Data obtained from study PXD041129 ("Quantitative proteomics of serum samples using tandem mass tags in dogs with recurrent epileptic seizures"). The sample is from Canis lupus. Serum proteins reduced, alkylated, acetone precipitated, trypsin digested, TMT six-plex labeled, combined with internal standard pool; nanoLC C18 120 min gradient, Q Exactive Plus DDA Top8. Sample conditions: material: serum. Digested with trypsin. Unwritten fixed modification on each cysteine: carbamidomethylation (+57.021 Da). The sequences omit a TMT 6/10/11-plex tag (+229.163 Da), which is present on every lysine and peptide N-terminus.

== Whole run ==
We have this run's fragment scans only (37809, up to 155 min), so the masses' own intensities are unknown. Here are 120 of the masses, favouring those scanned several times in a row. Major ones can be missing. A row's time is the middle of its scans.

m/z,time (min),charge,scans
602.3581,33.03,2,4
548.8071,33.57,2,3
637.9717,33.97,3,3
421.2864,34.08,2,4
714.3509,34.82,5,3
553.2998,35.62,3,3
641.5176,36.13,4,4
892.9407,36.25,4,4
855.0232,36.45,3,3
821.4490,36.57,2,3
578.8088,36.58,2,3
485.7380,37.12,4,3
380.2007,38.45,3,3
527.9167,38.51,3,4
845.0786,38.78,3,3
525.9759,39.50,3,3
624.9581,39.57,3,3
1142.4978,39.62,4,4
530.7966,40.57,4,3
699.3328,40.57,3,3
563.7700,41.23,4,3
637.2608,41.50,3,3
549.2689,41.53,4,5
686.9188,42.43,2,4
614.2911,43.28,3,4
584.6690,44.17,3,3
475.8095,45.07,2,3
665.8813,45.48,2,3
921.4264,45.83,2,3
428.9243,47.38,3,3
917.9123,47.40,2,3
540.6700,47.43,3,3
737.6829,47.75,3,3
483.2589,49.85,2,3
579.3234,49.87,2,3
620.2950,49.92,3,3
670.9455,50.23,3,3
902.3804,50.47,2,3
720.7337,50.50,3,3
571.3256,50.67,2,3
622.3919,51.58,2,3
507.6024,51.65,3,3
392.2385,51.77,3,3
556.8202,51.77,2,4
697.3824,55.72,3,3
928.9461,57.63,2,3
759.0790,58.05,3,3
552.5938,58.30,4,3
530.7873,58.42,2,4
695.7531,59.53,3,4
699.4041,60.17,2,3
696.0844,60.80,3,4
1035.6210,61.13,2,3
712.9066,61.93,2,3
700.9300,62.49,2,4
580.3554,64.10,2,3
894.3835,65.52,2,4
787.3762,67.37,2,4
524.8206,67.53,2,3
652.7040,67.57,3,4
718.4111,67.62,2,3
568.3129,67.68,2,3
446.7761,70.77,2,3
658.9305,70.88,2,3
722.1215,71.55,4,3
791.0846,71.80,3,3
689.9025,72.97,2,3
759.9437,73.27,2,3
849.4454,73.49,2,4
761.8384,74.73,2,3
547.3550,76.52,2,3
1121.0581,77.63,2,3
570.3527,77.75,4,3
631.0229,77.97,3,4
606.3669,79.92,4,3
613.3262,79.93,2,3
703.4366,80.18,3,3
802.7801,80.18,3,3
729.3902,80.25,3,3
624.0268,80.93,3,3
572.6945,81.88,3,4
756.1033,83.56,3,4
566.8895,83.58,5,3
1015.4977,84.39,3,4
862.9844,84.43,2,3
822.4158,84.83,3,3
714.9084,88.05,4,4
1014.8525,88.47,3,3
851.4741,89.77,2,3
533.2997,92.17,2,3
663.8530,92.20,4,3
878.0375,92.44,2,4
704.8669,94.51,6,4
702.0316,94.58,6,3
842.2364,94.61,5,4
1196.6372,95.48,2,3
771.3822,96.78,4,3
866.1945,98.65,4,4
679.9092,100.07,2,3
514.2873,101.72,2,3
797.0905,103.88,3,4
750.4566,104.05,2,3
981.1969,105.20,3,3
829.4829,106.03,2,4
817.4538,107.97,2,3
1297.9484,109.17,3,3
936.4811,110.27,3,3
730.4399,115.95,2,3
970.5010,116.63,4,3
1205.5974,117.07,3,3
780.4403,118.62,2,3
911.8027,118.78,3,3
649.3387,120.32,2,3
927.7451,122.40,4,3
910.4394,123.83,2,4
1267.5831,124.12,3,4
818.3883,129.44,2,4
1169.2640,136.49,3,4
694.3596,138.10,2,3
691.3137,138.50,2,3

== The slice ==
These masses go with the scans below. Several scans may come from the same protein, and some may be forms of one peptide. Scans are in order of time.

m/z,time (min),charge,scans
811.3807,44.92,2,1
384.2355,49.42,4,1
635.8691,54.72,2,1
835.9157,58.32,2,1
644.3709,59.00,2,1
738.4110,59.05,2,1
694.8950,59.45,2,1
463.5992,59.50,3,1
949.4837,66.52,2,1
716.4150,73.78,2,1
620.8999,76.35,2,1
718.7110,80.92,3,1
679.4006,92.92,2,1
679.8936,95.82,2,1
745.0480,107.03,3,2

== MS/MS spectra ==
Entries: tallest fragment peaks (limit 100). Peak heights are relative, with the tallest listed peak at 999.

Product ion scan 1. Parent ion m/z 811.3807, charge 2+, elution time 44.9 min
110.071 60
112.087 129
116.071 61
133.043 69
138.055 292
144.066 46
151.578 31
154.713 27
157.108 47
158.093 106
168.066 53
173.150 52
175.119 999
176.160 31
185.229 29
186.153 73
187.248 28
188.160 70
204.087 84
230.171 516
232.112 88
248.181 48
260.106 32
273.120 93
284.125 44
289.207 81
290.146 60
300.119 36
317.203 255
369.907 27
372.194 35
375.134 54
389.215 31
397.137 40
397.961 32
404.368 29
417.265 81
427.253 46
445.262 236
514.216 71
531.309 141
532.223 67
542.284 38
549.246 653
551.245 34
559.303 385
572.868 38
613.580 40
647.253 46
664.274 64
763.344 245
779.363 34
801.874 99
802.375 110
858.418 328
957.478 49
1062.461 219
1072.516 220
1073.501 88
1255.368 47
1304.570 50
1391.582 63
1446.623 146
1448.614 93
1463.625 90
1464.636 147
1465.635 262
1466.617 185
Putative peptide: SQNPSDVDCVDR picked at isotope +1, 0.99
Assignments: {"112.087": "immonium R-NH3", "133.043": "immonium C(cam)", "157.108": "y1-H2O", "158.093": "y1-NH3", "175.119": "y1", "230.171": "tag ion", "232.112": "CV-CO internal", "260.106": "CV internal", "273.120": "y2-NH3", "289.207": "a1", "290.146": "y2", "300.119": "PSD internal", "317.203": "b1", "375.134": "VDC internal", "389.215": "y3", "417.265": "a2", "427.253": "b2-H2O", "445.262": "b2", "514.216": "PSDVD internal", "531.309": "a3", "532.223": "y4-NH3", "542.284": "b3-NH3", "549.246": "y4", "559.303": "b3", "647.253": "y5-NH3", "664.274": "y5", "763.344": "y6", "801.874": "prec-H2O 2+", "802.375": "prec-NH3 2+", "858.418": "b6", "957.478": "b7", "1062.461": "y9", "1072.516": "b8", "1304.570": "y11"}

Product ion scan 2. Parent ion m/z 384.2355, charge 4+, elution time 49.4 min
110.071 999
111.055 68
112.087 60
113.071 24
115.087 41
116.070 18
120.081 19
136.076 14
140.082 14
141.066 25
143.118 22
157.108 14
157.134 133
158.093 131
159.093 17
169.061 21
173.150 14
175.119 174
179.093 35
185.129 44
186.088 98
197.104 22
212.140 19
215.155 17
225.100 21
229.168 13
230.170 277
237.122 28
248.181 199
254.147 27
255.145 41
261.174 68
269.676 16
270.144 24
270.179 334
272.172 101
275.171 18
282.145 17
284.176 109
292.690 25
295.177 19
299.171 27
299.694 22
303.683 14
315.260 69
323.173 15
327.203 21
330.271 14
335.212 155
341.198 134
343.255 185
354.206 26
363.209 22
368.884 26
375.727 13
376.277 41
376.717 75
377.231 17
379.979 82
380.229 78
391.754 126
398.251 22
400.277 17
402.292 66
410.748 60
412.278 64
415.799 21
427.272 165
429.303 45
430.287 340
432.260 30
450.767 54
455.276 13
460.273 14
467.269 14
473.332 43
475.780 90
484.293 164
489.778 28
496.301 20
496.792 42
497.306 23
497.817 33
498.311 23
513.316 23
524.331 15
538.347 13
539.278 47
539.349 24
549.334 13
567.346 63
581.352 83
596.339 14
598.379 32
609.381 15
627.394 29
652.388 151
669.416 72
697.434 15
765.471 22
Putative peptide: LSHNAIAGLRPR, 0.99
Assignments: {"110.071": "immonium H", "112.087": "immonium R-NH3", "157.108": "y1-H2O", "157.134": "AI-CO internal", "158.093": "y1-NH3", "175.119": "y1", "185.129": "AI internal", "186.088": "NA internal", "197.104": "SH-CO internal", "225.100": "SH internal", "230.170": "tag ion", "255.145": "y2-NH3", "272.172": "y2", "275.171": "b3-H2O 2+", "284.176": "b3 2+", "299.171": "NAI internal", "299.694": "y5 2+", "315.260": "a1", "335.212": "y6 2+", "341.198": "b4 2+", "343.255": "b1", "368.884": "y10 3+", "376.717": "b5 2+", "379.979": "prec-NH3 4+", "380.229": "prec-NH3 4+ isotope", "391.754": "y7 2+", "398.251": "AGLR internal", "402.292": "a2", "412.278": "b2-H2O", "427.272": "y8 2+", "430.287": "b2", "475.780": "y9-NH3 2+", "484.293": "y9 2+", "524.331": "y4-NH3", "539.349": "a3", "549.334": "b3-H2O", "567.346": "b3", "581.352": "y5-NH3", "596.339": "y11 2+", "598.379": "y5", "652.388": "y6-NH3", "669.416": "y6", "765.471": "y7-NH3"}

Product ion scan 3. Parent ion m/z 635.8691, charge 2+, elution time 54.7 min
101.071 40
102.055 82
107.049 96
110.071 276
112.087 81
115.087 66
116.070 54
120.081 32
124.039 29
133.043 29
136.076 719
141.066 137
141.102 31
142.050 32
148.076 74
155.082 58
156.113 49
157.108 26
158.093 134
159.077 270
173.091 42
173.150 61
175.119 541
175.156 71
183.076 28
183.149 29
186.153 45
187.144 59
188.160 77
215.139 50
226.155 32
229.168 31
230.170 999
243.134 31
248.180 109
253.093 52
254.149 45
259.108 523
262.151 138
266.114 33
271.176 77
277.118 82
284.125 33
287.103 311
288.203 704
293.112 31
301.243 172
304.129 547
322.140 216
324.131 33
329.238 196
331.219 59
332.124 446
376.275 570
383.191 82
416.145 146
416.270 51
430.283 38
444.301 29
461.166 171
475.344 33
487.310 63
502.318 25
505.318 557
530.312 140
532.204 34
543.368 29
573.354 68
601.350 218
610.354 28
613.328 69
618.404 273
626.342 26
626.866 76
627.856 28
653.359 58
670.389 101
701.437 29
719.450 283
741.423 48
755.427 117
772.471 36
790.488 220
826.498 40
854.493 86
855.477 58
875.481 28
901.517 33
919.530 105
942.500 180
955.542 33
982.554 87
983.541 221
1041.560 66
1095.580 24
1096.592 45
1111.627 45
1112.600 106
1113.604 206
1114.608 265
Putative peptide: VSNAPGVEIR, 0.99
Assignments: {"102.055": "immonium E", "112.087": "immonium R-NH3", "157.108": "y1-H2O", "158.093": "y1-NH3", "175.119": "y1", "230.170": "tag ion", "254.149": "PGV internal", "271.176": "y2-NH3", "288.203": "y2", "301.243": "a1", "329.238": "b1", "383.191": "PGVE internal", "416.270": "b2", "502.318": "a3", "530.312": "b3", "573.354": "a4", "601.350": "b4", "626.866": "prec-H2O 2+", "653.359": "y6-NH3", "670.389": "y6", "741.423": "y7", "755.427": "b6", "826.498": "a7", "854.493": "b7", "855.477": "y8", "942.500": "y9", "955.542": "a8", "983.541": "b8"}

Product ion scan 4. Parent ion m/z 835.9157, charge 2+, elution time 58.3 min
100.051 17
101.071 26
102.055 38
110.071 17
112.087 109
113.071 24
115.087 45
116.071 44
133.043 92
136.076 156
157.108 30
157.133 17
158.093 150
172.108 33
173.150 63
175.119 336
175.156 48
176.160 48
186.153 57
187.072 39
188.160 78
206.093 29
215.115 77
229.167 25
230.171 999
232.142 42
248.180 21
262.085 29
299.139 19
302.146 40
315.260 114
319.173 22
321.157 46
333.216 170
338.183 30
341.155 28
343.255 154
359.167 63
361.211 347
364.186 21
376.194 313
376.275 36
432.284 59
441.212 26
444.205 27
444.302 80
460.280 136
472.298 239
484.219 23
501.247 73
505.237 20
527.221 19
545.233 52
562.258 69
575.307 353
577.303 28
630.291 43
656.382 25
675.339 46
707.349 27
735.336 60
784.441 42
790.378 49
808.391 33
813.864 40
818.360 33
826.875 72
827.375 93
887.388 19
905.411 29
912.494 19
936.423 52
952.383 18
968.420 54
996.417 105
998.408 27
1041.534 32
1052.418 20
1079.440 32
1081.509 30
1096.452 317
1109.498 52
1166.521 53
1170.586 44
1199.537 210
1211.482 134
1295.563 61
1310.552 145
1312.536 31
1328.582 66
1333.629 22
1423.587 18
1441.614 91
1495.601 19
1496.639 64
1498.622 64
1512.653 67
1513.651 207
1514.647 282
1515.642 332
Putative peptide: LEPSQQEEYYR, 0.99
Assignments: {"101.071": "immonium Q", "102.055": "immonium E", "112.087": "immonium R-NH3", "136.076": "immonium Y", "157.108": "y1-H2O", "158.093": "y1-NH3", "175.119": "y1", "230.171": "tag ion", "315.260": "a1", "321.157": "y2-NH3", "338.183": "y2", "343.255": "b1", "441.212": "PSQQ internal", "444.205": "y6 2+", "444.302": "a2", "472.298": "b2", "484.219": "y3-NH3", "501.247": "y3", "630.291": "y4", "656.382": "b4", "784.441": "b5", "887.388": "y6", "912.494": "b6", "1041.534": "b7", "1170.586": "b8", "1199.537": "y9", "1310.552": "y10-H2O", "1328.582": "y10"}

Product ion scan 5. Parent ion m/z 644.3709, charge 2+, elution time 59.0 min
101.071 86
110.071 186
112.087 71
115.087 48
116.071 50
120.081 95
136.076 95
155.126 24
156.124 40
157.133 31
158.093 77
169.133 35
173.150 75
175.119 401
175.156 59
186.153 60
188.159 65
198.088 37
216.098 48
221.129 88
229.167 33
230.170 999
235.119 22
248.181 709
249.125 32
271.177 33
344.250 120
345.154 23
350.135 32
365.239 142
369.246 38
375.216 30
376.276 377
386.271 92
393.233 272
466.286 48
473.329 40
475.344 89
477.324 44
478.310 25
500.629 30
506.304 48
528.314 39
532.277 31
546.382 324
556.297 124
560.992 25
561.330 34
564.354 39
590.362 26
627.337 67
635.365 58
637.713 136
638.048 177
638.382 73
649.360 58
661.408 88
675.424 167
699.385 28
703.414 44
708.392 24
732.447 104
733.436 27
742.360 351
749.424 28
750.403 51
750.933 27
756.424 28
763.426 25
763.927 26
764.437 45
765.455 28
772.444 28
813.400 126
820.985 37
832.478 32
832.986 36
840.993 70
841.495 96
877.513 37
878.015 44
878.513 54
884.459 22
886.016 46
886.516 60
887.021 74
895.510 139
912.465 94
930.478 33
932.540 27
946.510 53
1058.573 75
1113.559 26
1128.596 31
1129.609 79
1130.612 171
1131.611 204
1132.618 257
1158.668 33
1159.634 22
Putative peptide: YYADAVK, 0.99
Assignments: {"136.076": "immonium Y", "230.170": "tag ion", "350.135": "YAD internal", "365.239": "a1", "376.276": "y1", "393.233": "b1", "475.344": "y2", "546.382": "y3", "556.297": "b2", "627.337": "b3", "635.365": "prec-H2O 2+", "661.408": "y4", "732.447": "y5", "742.360": "b4", "813.400": "b5", "895.510": "y6", "912.465": "b6"}

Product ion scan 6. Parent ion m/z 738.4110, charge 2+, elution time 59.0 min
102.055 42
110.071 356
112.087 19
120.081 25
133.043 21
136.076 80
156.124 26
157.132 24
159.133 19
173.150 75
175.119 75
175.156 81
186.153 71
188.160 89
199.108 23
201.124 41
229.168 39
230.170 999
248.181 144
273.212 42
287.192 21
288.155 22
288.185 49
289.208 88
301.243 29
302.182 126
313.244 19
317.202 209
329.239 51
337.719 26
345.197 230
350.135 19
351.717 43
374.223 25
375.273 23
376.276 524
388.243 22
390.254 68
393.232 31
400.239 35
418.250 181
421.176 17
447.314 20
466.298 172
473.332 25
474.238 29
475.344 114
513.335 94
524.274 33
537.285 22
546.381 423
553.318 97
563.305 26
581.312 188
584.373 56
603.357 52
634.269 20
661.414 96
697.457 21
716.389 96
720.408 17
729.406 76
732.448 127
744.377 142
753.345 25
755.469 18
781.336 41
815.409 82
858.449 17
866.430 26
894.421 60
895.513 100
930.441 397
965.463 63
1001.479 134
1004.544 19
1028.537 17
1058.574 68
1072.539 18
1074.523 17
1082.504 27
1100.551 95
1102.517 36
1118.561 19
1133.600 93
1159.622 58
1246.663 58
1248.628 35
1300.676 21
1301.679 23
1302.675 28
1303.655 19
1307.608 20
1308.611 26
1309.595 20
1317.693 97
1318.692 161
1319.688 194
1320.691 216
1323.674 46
Relative to scan 5, the neutral mass is about 188.08 Da heavier. Shared peaks include scan 5's y1, y2, y3, y4, y5 and y6. Shifted by that mass: scan 5's b1 to 581.312 (b3 here), b2 to 744.377 (b4 here), b3 to 815.409 (b5 here), b4 to 930.441 (b6 here), b5 to 1001.479 (b7 here).
Putative peptide: STYYADAVK, 0.99
Assignments: {"136.076": "immonium Y", "230.170": "tag ion", "289.208": "a1", "317.202": "b1", "350.135": "YAD internal", "376.276": "y1", "390.254": "a2", "400.239": "b2-H2O", "418.250": "b2", "475.344": "y2", "546.381": "y3", "553.318": "a3", "563.305": "b3-H2O", "581.312": "b3", "661.414": "y4", "729.406": "prec-H2O 2+", "732.448": "y5", "744.377": "b4", "815.409": "b5", "895.513": "y6", "930.441": "b6", "1001.479": "b7", "1058.574": "y7", "1100.551": "b8", "1159.622": "y8"}

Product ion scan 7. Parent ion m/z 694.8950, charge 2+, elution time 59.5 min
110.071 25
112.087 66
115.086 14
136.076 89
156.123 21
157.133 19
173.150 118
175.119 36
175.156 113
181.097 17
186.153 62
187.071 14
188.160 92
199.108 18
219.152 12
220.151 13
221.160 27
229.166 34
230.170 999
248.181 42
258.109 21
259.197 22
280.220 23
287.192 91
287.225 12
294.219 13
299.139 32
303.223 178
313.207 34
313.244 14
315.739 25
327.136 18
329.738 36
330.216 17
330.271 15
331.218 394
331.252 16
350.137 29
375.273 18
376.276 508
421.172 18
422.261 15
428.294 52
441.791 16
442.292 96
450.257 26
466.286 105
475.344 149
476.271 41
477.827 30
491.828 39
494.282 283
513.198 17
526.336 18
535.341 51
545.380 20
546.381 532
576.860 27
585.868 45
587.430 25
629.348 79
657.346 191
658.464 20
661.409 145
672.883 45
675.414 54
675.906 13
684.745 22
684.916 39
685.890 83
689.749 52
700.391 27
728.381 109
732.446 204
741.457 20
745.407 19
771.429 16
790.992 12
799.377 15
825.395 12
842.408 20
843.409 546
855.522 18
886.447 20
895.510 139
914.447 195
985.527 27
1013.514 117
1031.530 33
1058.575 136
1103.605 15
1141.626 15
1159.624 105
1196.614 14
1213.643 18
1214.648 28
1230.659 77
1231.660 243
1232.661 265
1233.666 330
Against scan 6, the neutral mass is about 87.03 Da lighter. The peaks in common include scan 6's y1, y2, y3, y4, y5, y6 and y7. Shifted by that mass: that scan's b2 to 331.218 (b1 here), b3 to 494.282 (b2 here), b4 to 657.346 (b3 here), b5 to 728.381 (b4 here), b6 to 843.409 (b5 here).
Putative peptide: TYYADAVK, 0.99
Assignments: {"136.076": "immonium Y", "187.071": "AD internal", "230.170": "tag ion", "258.109": "ADA internal", "299.139": "YY-CO internal", "303.223": "a1", "327.136": "YY internal", "331.218": "b1", "350.137": "YAD internal", "376.276": "y1", "421.172": "YADA internal", "466.286": "a2", "475.344": "y2", "476.271": "b2-H2O", "494.282": "b2", "513.198": "YYAD internal", "546.381": "y3", "629.348": "a3", "657.346": "b3", "661.409": "y4", "685.890": "prec-H2O 2+", "700.391": "a4", "728.381": "b4", "732.446": "y5", "825.395": "b5-H2O", "843.409": "b5", "886.447": "a6", "895.510": "y6", "914.447": "b6", "1013.514": "b7", "1058.575": "y7"}

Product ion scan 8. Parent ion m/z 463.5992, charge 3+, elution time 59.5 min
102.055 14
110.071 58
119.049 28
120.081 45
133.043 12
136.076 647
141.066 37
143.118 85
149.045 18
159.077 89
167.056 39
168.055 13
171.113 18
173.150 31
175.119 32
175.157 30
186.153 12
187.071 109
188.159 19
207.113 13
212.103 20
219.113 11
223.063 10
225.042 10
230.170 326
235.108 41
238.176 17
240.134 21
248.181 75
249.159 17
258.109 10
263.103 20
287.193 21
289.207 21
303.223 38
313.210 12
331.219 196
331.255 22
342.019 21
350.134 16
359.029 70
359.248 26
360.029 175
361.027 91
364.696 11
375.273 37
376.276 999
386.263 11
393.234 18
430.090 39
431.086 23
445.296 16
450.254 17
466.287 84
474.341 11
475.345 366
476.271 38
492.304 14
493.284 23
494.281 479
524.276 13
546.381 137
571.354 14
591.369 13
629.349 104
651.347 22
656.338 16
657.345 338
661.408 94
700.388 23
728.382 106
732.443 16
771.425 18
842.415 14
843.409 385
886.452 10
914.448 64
Same neutral mass as scan 7, in a different charge state and at about the same time. The peaks in common include scan 7's b4, b5, b6, y1, y2, y3, y4 and y5.
Putative peptide: TYYADAVK, 0.99
Assignments: {"136.076": "immonium Y", "143.118": "AV-CO internal", "159.077": "AD-CO internal", "171.113": "AV internal", "187.071": "AD internal", "207.113": "YA-CO internal", "230.170": "tag ion", "235.108": "YA internal", "238.176": "y2 2+", "258.109": "ADA internal", "303.223": "a1", "331.219": "b1", "350.134": "YAD internal", "359.248": "y1-NH3", "376.276": "y1", "466.287": "a2", "475.345": "y2", "476.271": "b2-H2O", "494.281": "b2", "546.381": "y3", "629.349": "a3", "657.345": "b3", "661.408": "y4", "700.388": "a4", "728.382": "b4", "732.443": "y5", "843.409": "b5", "886.452": "a6", "914.448": "b6"}

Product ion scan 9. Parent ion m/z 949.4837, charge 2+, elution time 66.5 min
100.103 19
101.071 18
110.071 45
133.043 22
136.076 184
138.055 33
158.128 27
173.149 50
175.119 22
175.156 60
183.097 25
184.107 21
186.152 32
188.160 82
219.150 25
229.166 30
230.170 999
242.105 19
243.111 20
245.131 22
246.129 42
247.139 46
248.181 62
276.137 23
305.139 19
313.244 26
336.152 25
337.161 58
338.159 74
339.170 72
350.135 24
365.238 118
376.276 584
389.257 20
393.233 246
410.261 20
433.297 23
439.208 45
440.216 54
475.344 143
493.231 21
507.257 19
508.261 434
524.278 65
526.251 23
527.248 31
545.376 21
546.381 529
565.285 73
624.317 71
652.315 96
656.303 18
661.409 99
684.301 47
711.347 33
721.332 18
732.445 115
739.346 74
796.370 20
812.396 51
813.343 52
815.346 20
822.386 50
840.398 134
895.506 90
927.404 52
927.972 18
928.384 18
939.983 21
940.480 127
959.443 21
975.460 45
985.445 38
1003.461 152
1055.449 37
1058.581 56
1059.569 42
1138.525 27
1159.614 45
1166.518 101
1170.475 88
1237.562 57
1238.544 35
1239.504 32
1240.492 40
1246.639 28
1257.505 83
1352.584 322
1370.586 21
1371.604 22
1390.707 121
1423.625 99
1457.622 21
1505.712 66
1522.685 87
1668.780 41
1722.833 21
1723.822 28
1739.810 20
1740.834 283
Compared with scan 6, the neutral mass is about 422.15 Da heavier. Recurring here: that scan's y1, y2, y3, y4, y5, y6, y7 and y8. Shifted by that mass: that scan's b1 to 739.346 (b5 here), b2 to 840.398 (b6 here), b3 to 1003.461 (b7 here), b4 to 1166.518 (b8 here), b5 to 1237.562 (b9 here).
Putative peptide: YDGSSTYYADAVK, 0.99
Assignments: {"136.076": "immonium Y", "230.170": "tag ion", "350.135": "YAD internal", "365.238": "a1", "376.276": "y1", "393.233": "b1", "475.344": "y2", "508.261": "b2", "546.381": "y3", "565.285": "b3", "624.317": "a4", "652.315": "b4", "661.409": "y4", "711.347": "a5", "721.332": "b5-H2O", "732.445": "y5", "739.346": "b5", "812.396": "a6", "822.386": "b6-H2O", "840.398": "b6", "895.506": "y6", "940.480": "prec-H2O 2+", "975.460": "a7", "985.445": "b7-H2O", "1003.461": "b7", "1058.581": "y7", "1138.525": "a8", "1159.614": "y8", "1166.518": "b8", "1237.562": "b9", "1246.639": "y9", "1352.584": "b10", "1390.707": "y11", "1423.625": "b11", "1505.712": "y12", "1522.685": "b12"}

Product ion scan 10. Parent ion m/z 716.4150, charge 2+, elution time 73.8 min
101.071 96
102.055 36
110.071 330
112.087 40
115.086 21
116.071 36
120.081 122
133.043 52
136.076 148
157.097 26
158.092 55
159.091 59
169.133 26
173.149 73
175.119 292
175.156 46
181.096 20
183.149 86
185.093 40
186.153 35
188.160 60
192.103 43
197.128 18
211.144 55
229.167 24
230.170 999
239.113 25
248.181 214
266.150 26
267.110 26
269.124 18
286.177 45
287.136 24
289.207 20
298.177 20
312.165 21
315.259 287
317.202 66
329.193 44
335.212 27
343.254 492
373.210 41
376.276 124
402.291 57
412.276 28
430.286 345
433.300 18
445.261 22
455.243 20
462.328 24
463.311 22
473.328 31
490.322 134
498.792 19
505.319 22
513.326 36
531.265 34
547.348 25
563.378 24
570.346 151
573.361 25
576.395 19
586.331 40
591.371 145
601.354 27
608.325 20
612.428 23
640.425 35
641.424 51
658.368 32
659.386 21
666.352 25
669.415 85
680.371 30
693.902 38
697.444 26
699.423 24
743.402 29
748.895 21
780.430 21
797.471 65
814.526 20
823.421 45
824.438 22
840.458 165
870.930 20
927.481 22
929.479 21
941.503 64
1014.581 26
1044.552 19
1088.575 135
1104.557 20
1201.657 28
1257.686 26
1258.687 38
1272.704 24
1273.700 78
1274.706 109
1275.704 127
Putative peptide: IFTPPATGLER picked at isotope +1, 0.99
Assignments: {"102.055": "immonium E", "112.087": "immonium R-NH3", "120.081": "immonium F", "158.092": "y1-NH3", "175.119": "y1", "230.170": "tag ion", "266.150": "PPA internal", "287.136": "y2-NH3", "315.259": "a1", "343.254": "b1", "462.328": "a2", "490.322": "b2", "563.378": "a3", "573.361": "b3-H2O", "591.371": "b3", "743.402": "y7", "840.458": "y8", "941.503": "y9", "1014.581": "b8", "1088.575": "y10"}

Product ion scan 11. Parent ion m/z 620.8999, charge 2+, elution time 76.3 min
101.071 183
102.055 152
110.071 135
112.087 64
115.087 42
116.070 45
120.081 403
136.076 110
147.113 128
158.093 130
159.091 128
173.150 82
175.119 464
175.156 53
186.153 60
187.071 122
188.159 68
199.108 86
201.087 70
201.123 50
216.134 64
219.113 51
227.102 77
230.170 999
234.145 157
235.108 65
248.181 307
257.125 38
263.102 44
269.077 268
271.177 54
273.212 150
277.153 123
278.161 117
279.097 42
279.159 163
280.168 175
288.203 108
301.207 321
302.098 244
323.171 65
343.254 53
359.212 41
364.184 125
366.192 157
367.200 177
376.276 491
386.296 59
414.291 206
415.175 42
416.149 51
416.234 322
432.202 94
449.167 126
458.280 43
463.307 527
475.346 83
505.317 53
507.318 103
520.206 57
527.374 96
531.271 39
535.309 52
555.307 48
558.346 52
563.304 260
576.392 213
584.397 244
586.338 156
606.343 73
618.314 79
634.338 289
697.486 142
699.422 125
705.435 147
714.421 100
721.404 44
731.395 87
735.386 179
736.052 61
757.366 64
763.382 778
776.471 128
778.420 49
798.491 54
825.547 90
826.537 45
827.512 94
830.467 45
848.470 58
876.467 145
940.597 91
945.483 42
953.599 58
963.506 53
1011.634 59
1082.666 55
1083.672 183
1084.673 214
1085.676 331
Putative peptide: ALLGLQQLR, 0.99
Assignments: {"101.071": "immonium Q", "112.087": "immonium R-NH3", "158.093": "y1-NH3", "175.119": "y1", "230.170": "tag ion", "271.177": "y2-NH3", "273.212": "a1", "288.203": "y2", "301.207": "b1", "386.296": "a2", "414.291": "b2", "527.374": "b3", "584.397": "b4", "697.486": "b5", "714.421": "y6", "825.547": "b6", "827.512": "y7", "940.597": "y8", "953.599": "b7"}

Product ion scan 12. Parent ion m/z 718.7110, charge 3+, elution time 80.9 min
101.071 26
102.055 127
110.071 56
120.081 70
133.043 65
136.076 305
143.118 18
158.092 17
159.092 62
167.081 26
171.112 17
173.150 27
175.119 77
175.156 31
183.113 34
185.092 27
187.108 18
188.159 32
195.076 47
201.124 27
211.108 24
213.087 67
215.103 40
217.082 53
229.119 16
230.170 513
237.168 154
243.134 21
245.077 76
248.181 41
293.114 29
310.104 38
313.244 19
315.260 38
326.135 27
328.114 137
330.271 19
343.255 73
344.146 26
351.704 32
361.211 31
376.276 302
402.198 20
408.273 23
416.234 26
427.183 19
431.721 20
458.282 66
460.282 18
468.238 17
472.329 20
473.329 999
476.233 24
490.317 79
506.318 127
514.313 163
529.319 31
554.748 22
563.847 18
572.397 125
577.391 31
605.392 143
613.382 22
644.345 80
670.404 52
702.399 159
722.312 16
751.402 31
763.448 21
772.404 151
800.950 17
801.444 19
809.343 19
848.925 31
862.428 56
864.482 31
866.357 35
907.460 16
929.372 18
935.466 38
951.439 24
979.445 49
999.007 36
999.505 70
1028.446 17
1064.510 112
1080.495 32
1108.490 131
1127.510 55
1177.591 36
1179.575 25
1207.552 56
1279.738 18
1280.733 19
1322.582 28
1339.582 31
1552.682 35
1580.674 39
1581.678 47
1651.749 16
Putative peptide: LDKPDVVNWMCYR, 0.99
Assignments: {"133.043": "immonium C(cam)", "136.076": "immonium Y", "158.092": "y1-NH3", "159.092": "immonium W", "175.119": "y1", "230.170": "tag ion", "315.260": "a1", "343.255": "b1", "408.273": "b3 2+", "458.282": "b2", "514.313": "b5 2+", "563.847": "b6 2+", "613.382": "b7 2+", "670.404": "b8 2+", "763.448": "b9 2+", "848.925": "y11 2+", "929.372": "y6", "1028.446": "y7", "1127.510": "y8", "1339.582": "y10"}
Probably mixed in: ADLDQYELLCPDNK (3+, m/z 718.04): y1 376.276, b2 416.234, y2 490.317, b3 529.319, b4 644.345, y4 702.399, b5 772.404, y5 862.428, b6 935.466, b7 1064.510, b8 1177.591

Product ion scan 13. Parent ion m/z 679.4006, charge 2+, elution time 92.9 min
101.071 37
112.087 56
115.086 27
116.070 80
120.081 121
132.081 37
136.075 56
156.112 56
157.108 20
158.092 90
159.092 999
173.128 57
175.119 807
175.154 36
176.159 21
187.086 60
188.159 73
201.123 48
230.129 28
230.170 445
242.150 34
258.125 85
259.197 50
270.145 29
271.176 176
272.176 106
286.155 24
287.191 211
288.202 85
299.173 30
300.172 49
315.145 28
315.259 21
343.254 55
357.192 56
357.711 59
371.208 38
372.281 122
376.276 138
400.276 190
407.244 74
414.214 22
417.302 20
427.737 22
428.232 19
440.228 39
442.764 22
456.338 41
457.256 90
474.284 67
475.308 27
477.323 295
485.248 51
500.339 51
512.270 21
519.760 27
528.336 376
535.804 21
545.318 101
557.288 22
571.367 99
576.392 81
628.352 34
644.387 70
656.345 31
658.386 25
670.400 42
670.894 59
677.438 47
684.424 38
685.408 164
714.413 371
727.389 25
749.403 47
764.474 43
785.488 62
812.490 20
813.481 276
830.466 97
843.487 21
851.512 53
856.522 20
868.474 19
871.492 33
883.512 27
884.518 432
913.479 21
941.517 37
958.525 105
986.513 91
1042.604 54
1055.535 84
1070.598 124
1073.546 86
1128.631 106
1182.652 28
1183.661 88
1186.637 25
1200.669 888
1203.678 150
Putative peptide: GLQWVAWIR, 0.99
Assignments: {"101.071": "immonium Q", "112.087": "immonium R-NH3", "157.108": "y1-H2O", "158.092": "y1-NH3", "159.092": "immonium W", "175.119": "y1", "230.129": "AW-CO internal", "230.170": "tag ion", "242.150": "LQ internal", "258.125": "AW internal", "259.197": "a1", "271.176": "y2-NH3", "272.176": "WI-CO internal", "286.155": "WV internal", "287.191": "b1", "288.202": "y2", "300.172": "WI internal", "315.145": "QW internal", "357.192": "WVA internal", "371.208": "AWI internal", "372.281": "a2", "400.276": "b2", "414.214": "QWV internal", "428.232": "LQW internal", "457.256": "y3-NH3", "474.284": "y3", "485.248": "QWVA internal", "500.339": "a3", "528.336": "b3", "545.318": "y4", "644.387": "y5", "670.400": "prec-H2O 2+", "714.413": "b4", "785.488": "a5", "813.481": "b5", "830.466": "y6", "856.522": "a6", "884.518": "b6", "958.525": "y7", "1042.604": "a7", "1070.598": "b7"}
Probably mixed in: LLDNWDSLSSTVTK (3+, m/z 679.71): y1 376.276, b2 456.338, y2 477.323, b3 571.367, y3 576.392, y4 677.438, b4 685.408, y5 764.474, b5 871.492, b6 986.513, b7 1073.546, b8 1186.637

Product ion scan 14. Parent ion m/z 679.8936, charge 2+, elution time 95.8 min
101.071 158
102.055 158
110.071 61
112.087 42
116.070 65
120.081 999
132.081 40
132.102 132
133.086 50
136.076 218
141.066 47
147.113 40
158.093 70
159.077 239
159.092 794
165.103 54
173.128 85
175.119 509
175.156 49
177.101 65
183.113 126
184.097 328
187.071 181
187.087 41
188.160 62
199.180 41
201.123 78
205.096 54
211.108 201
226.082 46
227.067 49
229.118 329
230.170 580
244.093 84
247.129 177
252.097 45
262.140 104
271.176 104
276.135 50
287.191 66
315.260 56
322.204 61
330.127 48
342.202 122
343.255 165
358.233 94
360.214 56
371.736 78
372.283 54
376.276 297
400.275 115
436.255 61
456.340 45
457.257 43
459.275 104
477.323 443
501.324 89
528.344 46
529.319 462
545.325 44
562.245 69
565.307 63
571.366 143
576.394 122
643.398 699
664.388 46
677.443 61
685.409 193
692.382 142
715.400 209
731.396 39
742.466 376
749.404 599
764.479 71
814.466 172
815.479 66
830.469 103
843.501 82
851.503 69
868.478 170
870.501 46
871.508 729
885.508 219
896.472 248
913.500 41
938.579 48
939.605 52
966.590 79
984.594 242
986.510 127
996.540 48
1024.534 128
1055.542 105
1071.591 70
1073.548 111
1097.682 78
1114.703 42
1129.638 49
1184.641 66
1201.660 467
Against scan 13, this peptide measures about 0.99 Da heavier. The peaks in common include scan 13's b1, b2, y1, y4 and y6. Shifted by that mass: that scan's b3 to 529.319, b4 to 715.400, b5 to 814.466, b6 to 885.508, b7 to 1071.591.
Putative peptide: GLQ(deam)WVAWIR, 0.99
Assignments: {"112.087": "immonium R-NH3", "158.093": "y1-NH3", "159.092": "immonium W", "175.119": "y1", "230.170": "tag ion", "271.176": "y2-NH3", "287.191": "b1", "372.283": "a2", "400.275": "b2", "457.257": "y3-NH3", "501.324": "a3", "529.319": "b3", "545.325": "y4", "715.400": "b4", "814.466": "b5", "830.469": "y6", "868.478": "b6-NH3", "885.508": "b6", "1071.591": "b7"}

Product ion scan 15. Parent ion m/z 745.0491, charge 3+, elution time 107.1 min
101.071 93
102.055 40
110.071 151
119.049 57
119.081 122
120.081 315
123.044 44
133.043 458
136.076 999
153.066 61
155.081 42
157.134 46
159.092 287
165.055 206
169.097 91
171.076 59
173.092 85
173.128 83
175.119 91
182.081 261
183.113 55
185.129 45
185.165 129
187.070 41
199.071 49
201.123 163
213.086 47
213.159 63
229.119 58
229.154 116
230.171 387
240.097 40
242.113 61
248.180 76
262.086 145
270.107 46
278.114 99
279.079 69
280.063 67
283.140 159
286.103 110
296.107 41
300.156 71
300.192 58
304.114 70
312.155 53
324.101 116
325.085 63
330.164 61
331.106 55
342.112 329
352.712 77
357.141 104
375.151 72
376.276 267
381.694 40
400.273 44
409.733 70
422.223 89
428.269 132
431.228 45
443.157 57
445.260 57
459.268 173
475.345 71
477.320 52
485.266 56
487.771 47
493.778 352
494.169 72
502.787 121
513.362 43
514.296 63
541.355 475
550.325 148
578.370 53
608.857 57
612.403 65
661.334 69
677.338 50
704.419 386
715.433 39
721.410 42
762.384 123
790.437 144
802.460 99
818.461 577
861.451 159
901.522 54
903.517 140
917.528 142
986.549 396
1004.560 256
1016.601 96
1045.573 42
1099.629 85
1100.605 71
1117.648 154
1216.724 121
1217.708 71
Putative peptide: no reliable match
A peptide near this m/z would explain some peaks: STQDTVIALDALSAYWIVSHTTK (4+, m/z 745.41): y1 376.276, y2 477.320, y3 578.370, b4 661.334, y4 715.433, b5 762.384, y5 802.460, b6 861.451, b8 1045.573

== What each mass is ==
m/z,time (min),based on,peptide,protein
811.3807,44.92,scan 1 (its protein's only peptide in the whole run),SQNPSDVDCVDR picked at isotope +1,LTF (rests on one peptide)
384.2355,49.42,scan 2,LSHNAIAGLRPR,Insulin-like growth factor-binding protein complex acid labile subunit (A0A8C0Q5Q6)
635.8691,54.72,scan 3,VSNAPGVEIR,SLC12A4
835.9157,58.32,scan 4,LEPSQQEEYYR,SLC12A4
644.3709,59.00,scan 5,YYADAVK,Ig-like domain-containing protein (A0A8C0RAL9)
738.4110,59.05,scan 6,STYYADAVK,Ig-like domain-containing protein (A0A8C0RAL9)
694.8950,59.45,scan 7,TYYADAVK,Ig-like domain-containing protein (A0A8C0RAL9)
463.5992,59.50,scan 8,TYYADAVK,Ig-like domain-containing protein (A0A8C0RAL9)
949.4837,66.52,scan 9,YDGSSTYYADAVK,Ig-like domain-containing protein (A0A8C0RAL9)
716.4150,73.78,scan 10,IFTPPATGLER picked at isotope +1,Insulin-like growth factor-binding protein complex acid labile subunit (A0A8C0Q5Q6)
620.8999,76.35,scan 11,ALLGLQQLR,Insulin-like growth factor-binding protein complex acid labile subunit (A0A8C0Q5Q6)
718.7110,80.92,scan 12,LDKPDVVNWMCYR,SLC12A4
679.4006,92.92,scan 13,GLQWVAWIR,Ig-like domain-containing protein (A0A8C0RAL9)
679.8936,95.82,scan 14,GLQ(deam)WVAWIR,Ig-like domain-containing protein (A0A8C0RAL9)
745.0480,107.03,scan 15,not assigned,-

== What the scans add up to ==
- Scans 2, 10 and 11: 3 peptides of Insulin-like growth factor-binding protein complex acid labile subunit (A0A8C0Q5Q6). These scans cover residues 193-201, 373-384 and 596-606 of its 681 residues.
- Scans 3, 4 and 12: 3 peptides of Phosphatidylcholine-sterol acyltransferase (SLC12A4, A0A8C0SJ23). These scans cover residues 1122-1134, 1172-1181 and 1230-1240 of its 1498 residues.
- Scans 5, 6, 7, 8, 9, 13 and 14: 5 peptides of Ig-like domain-containing protein (A0A8C0RAL9). These scans cover residues 44-65 of its 108 residues.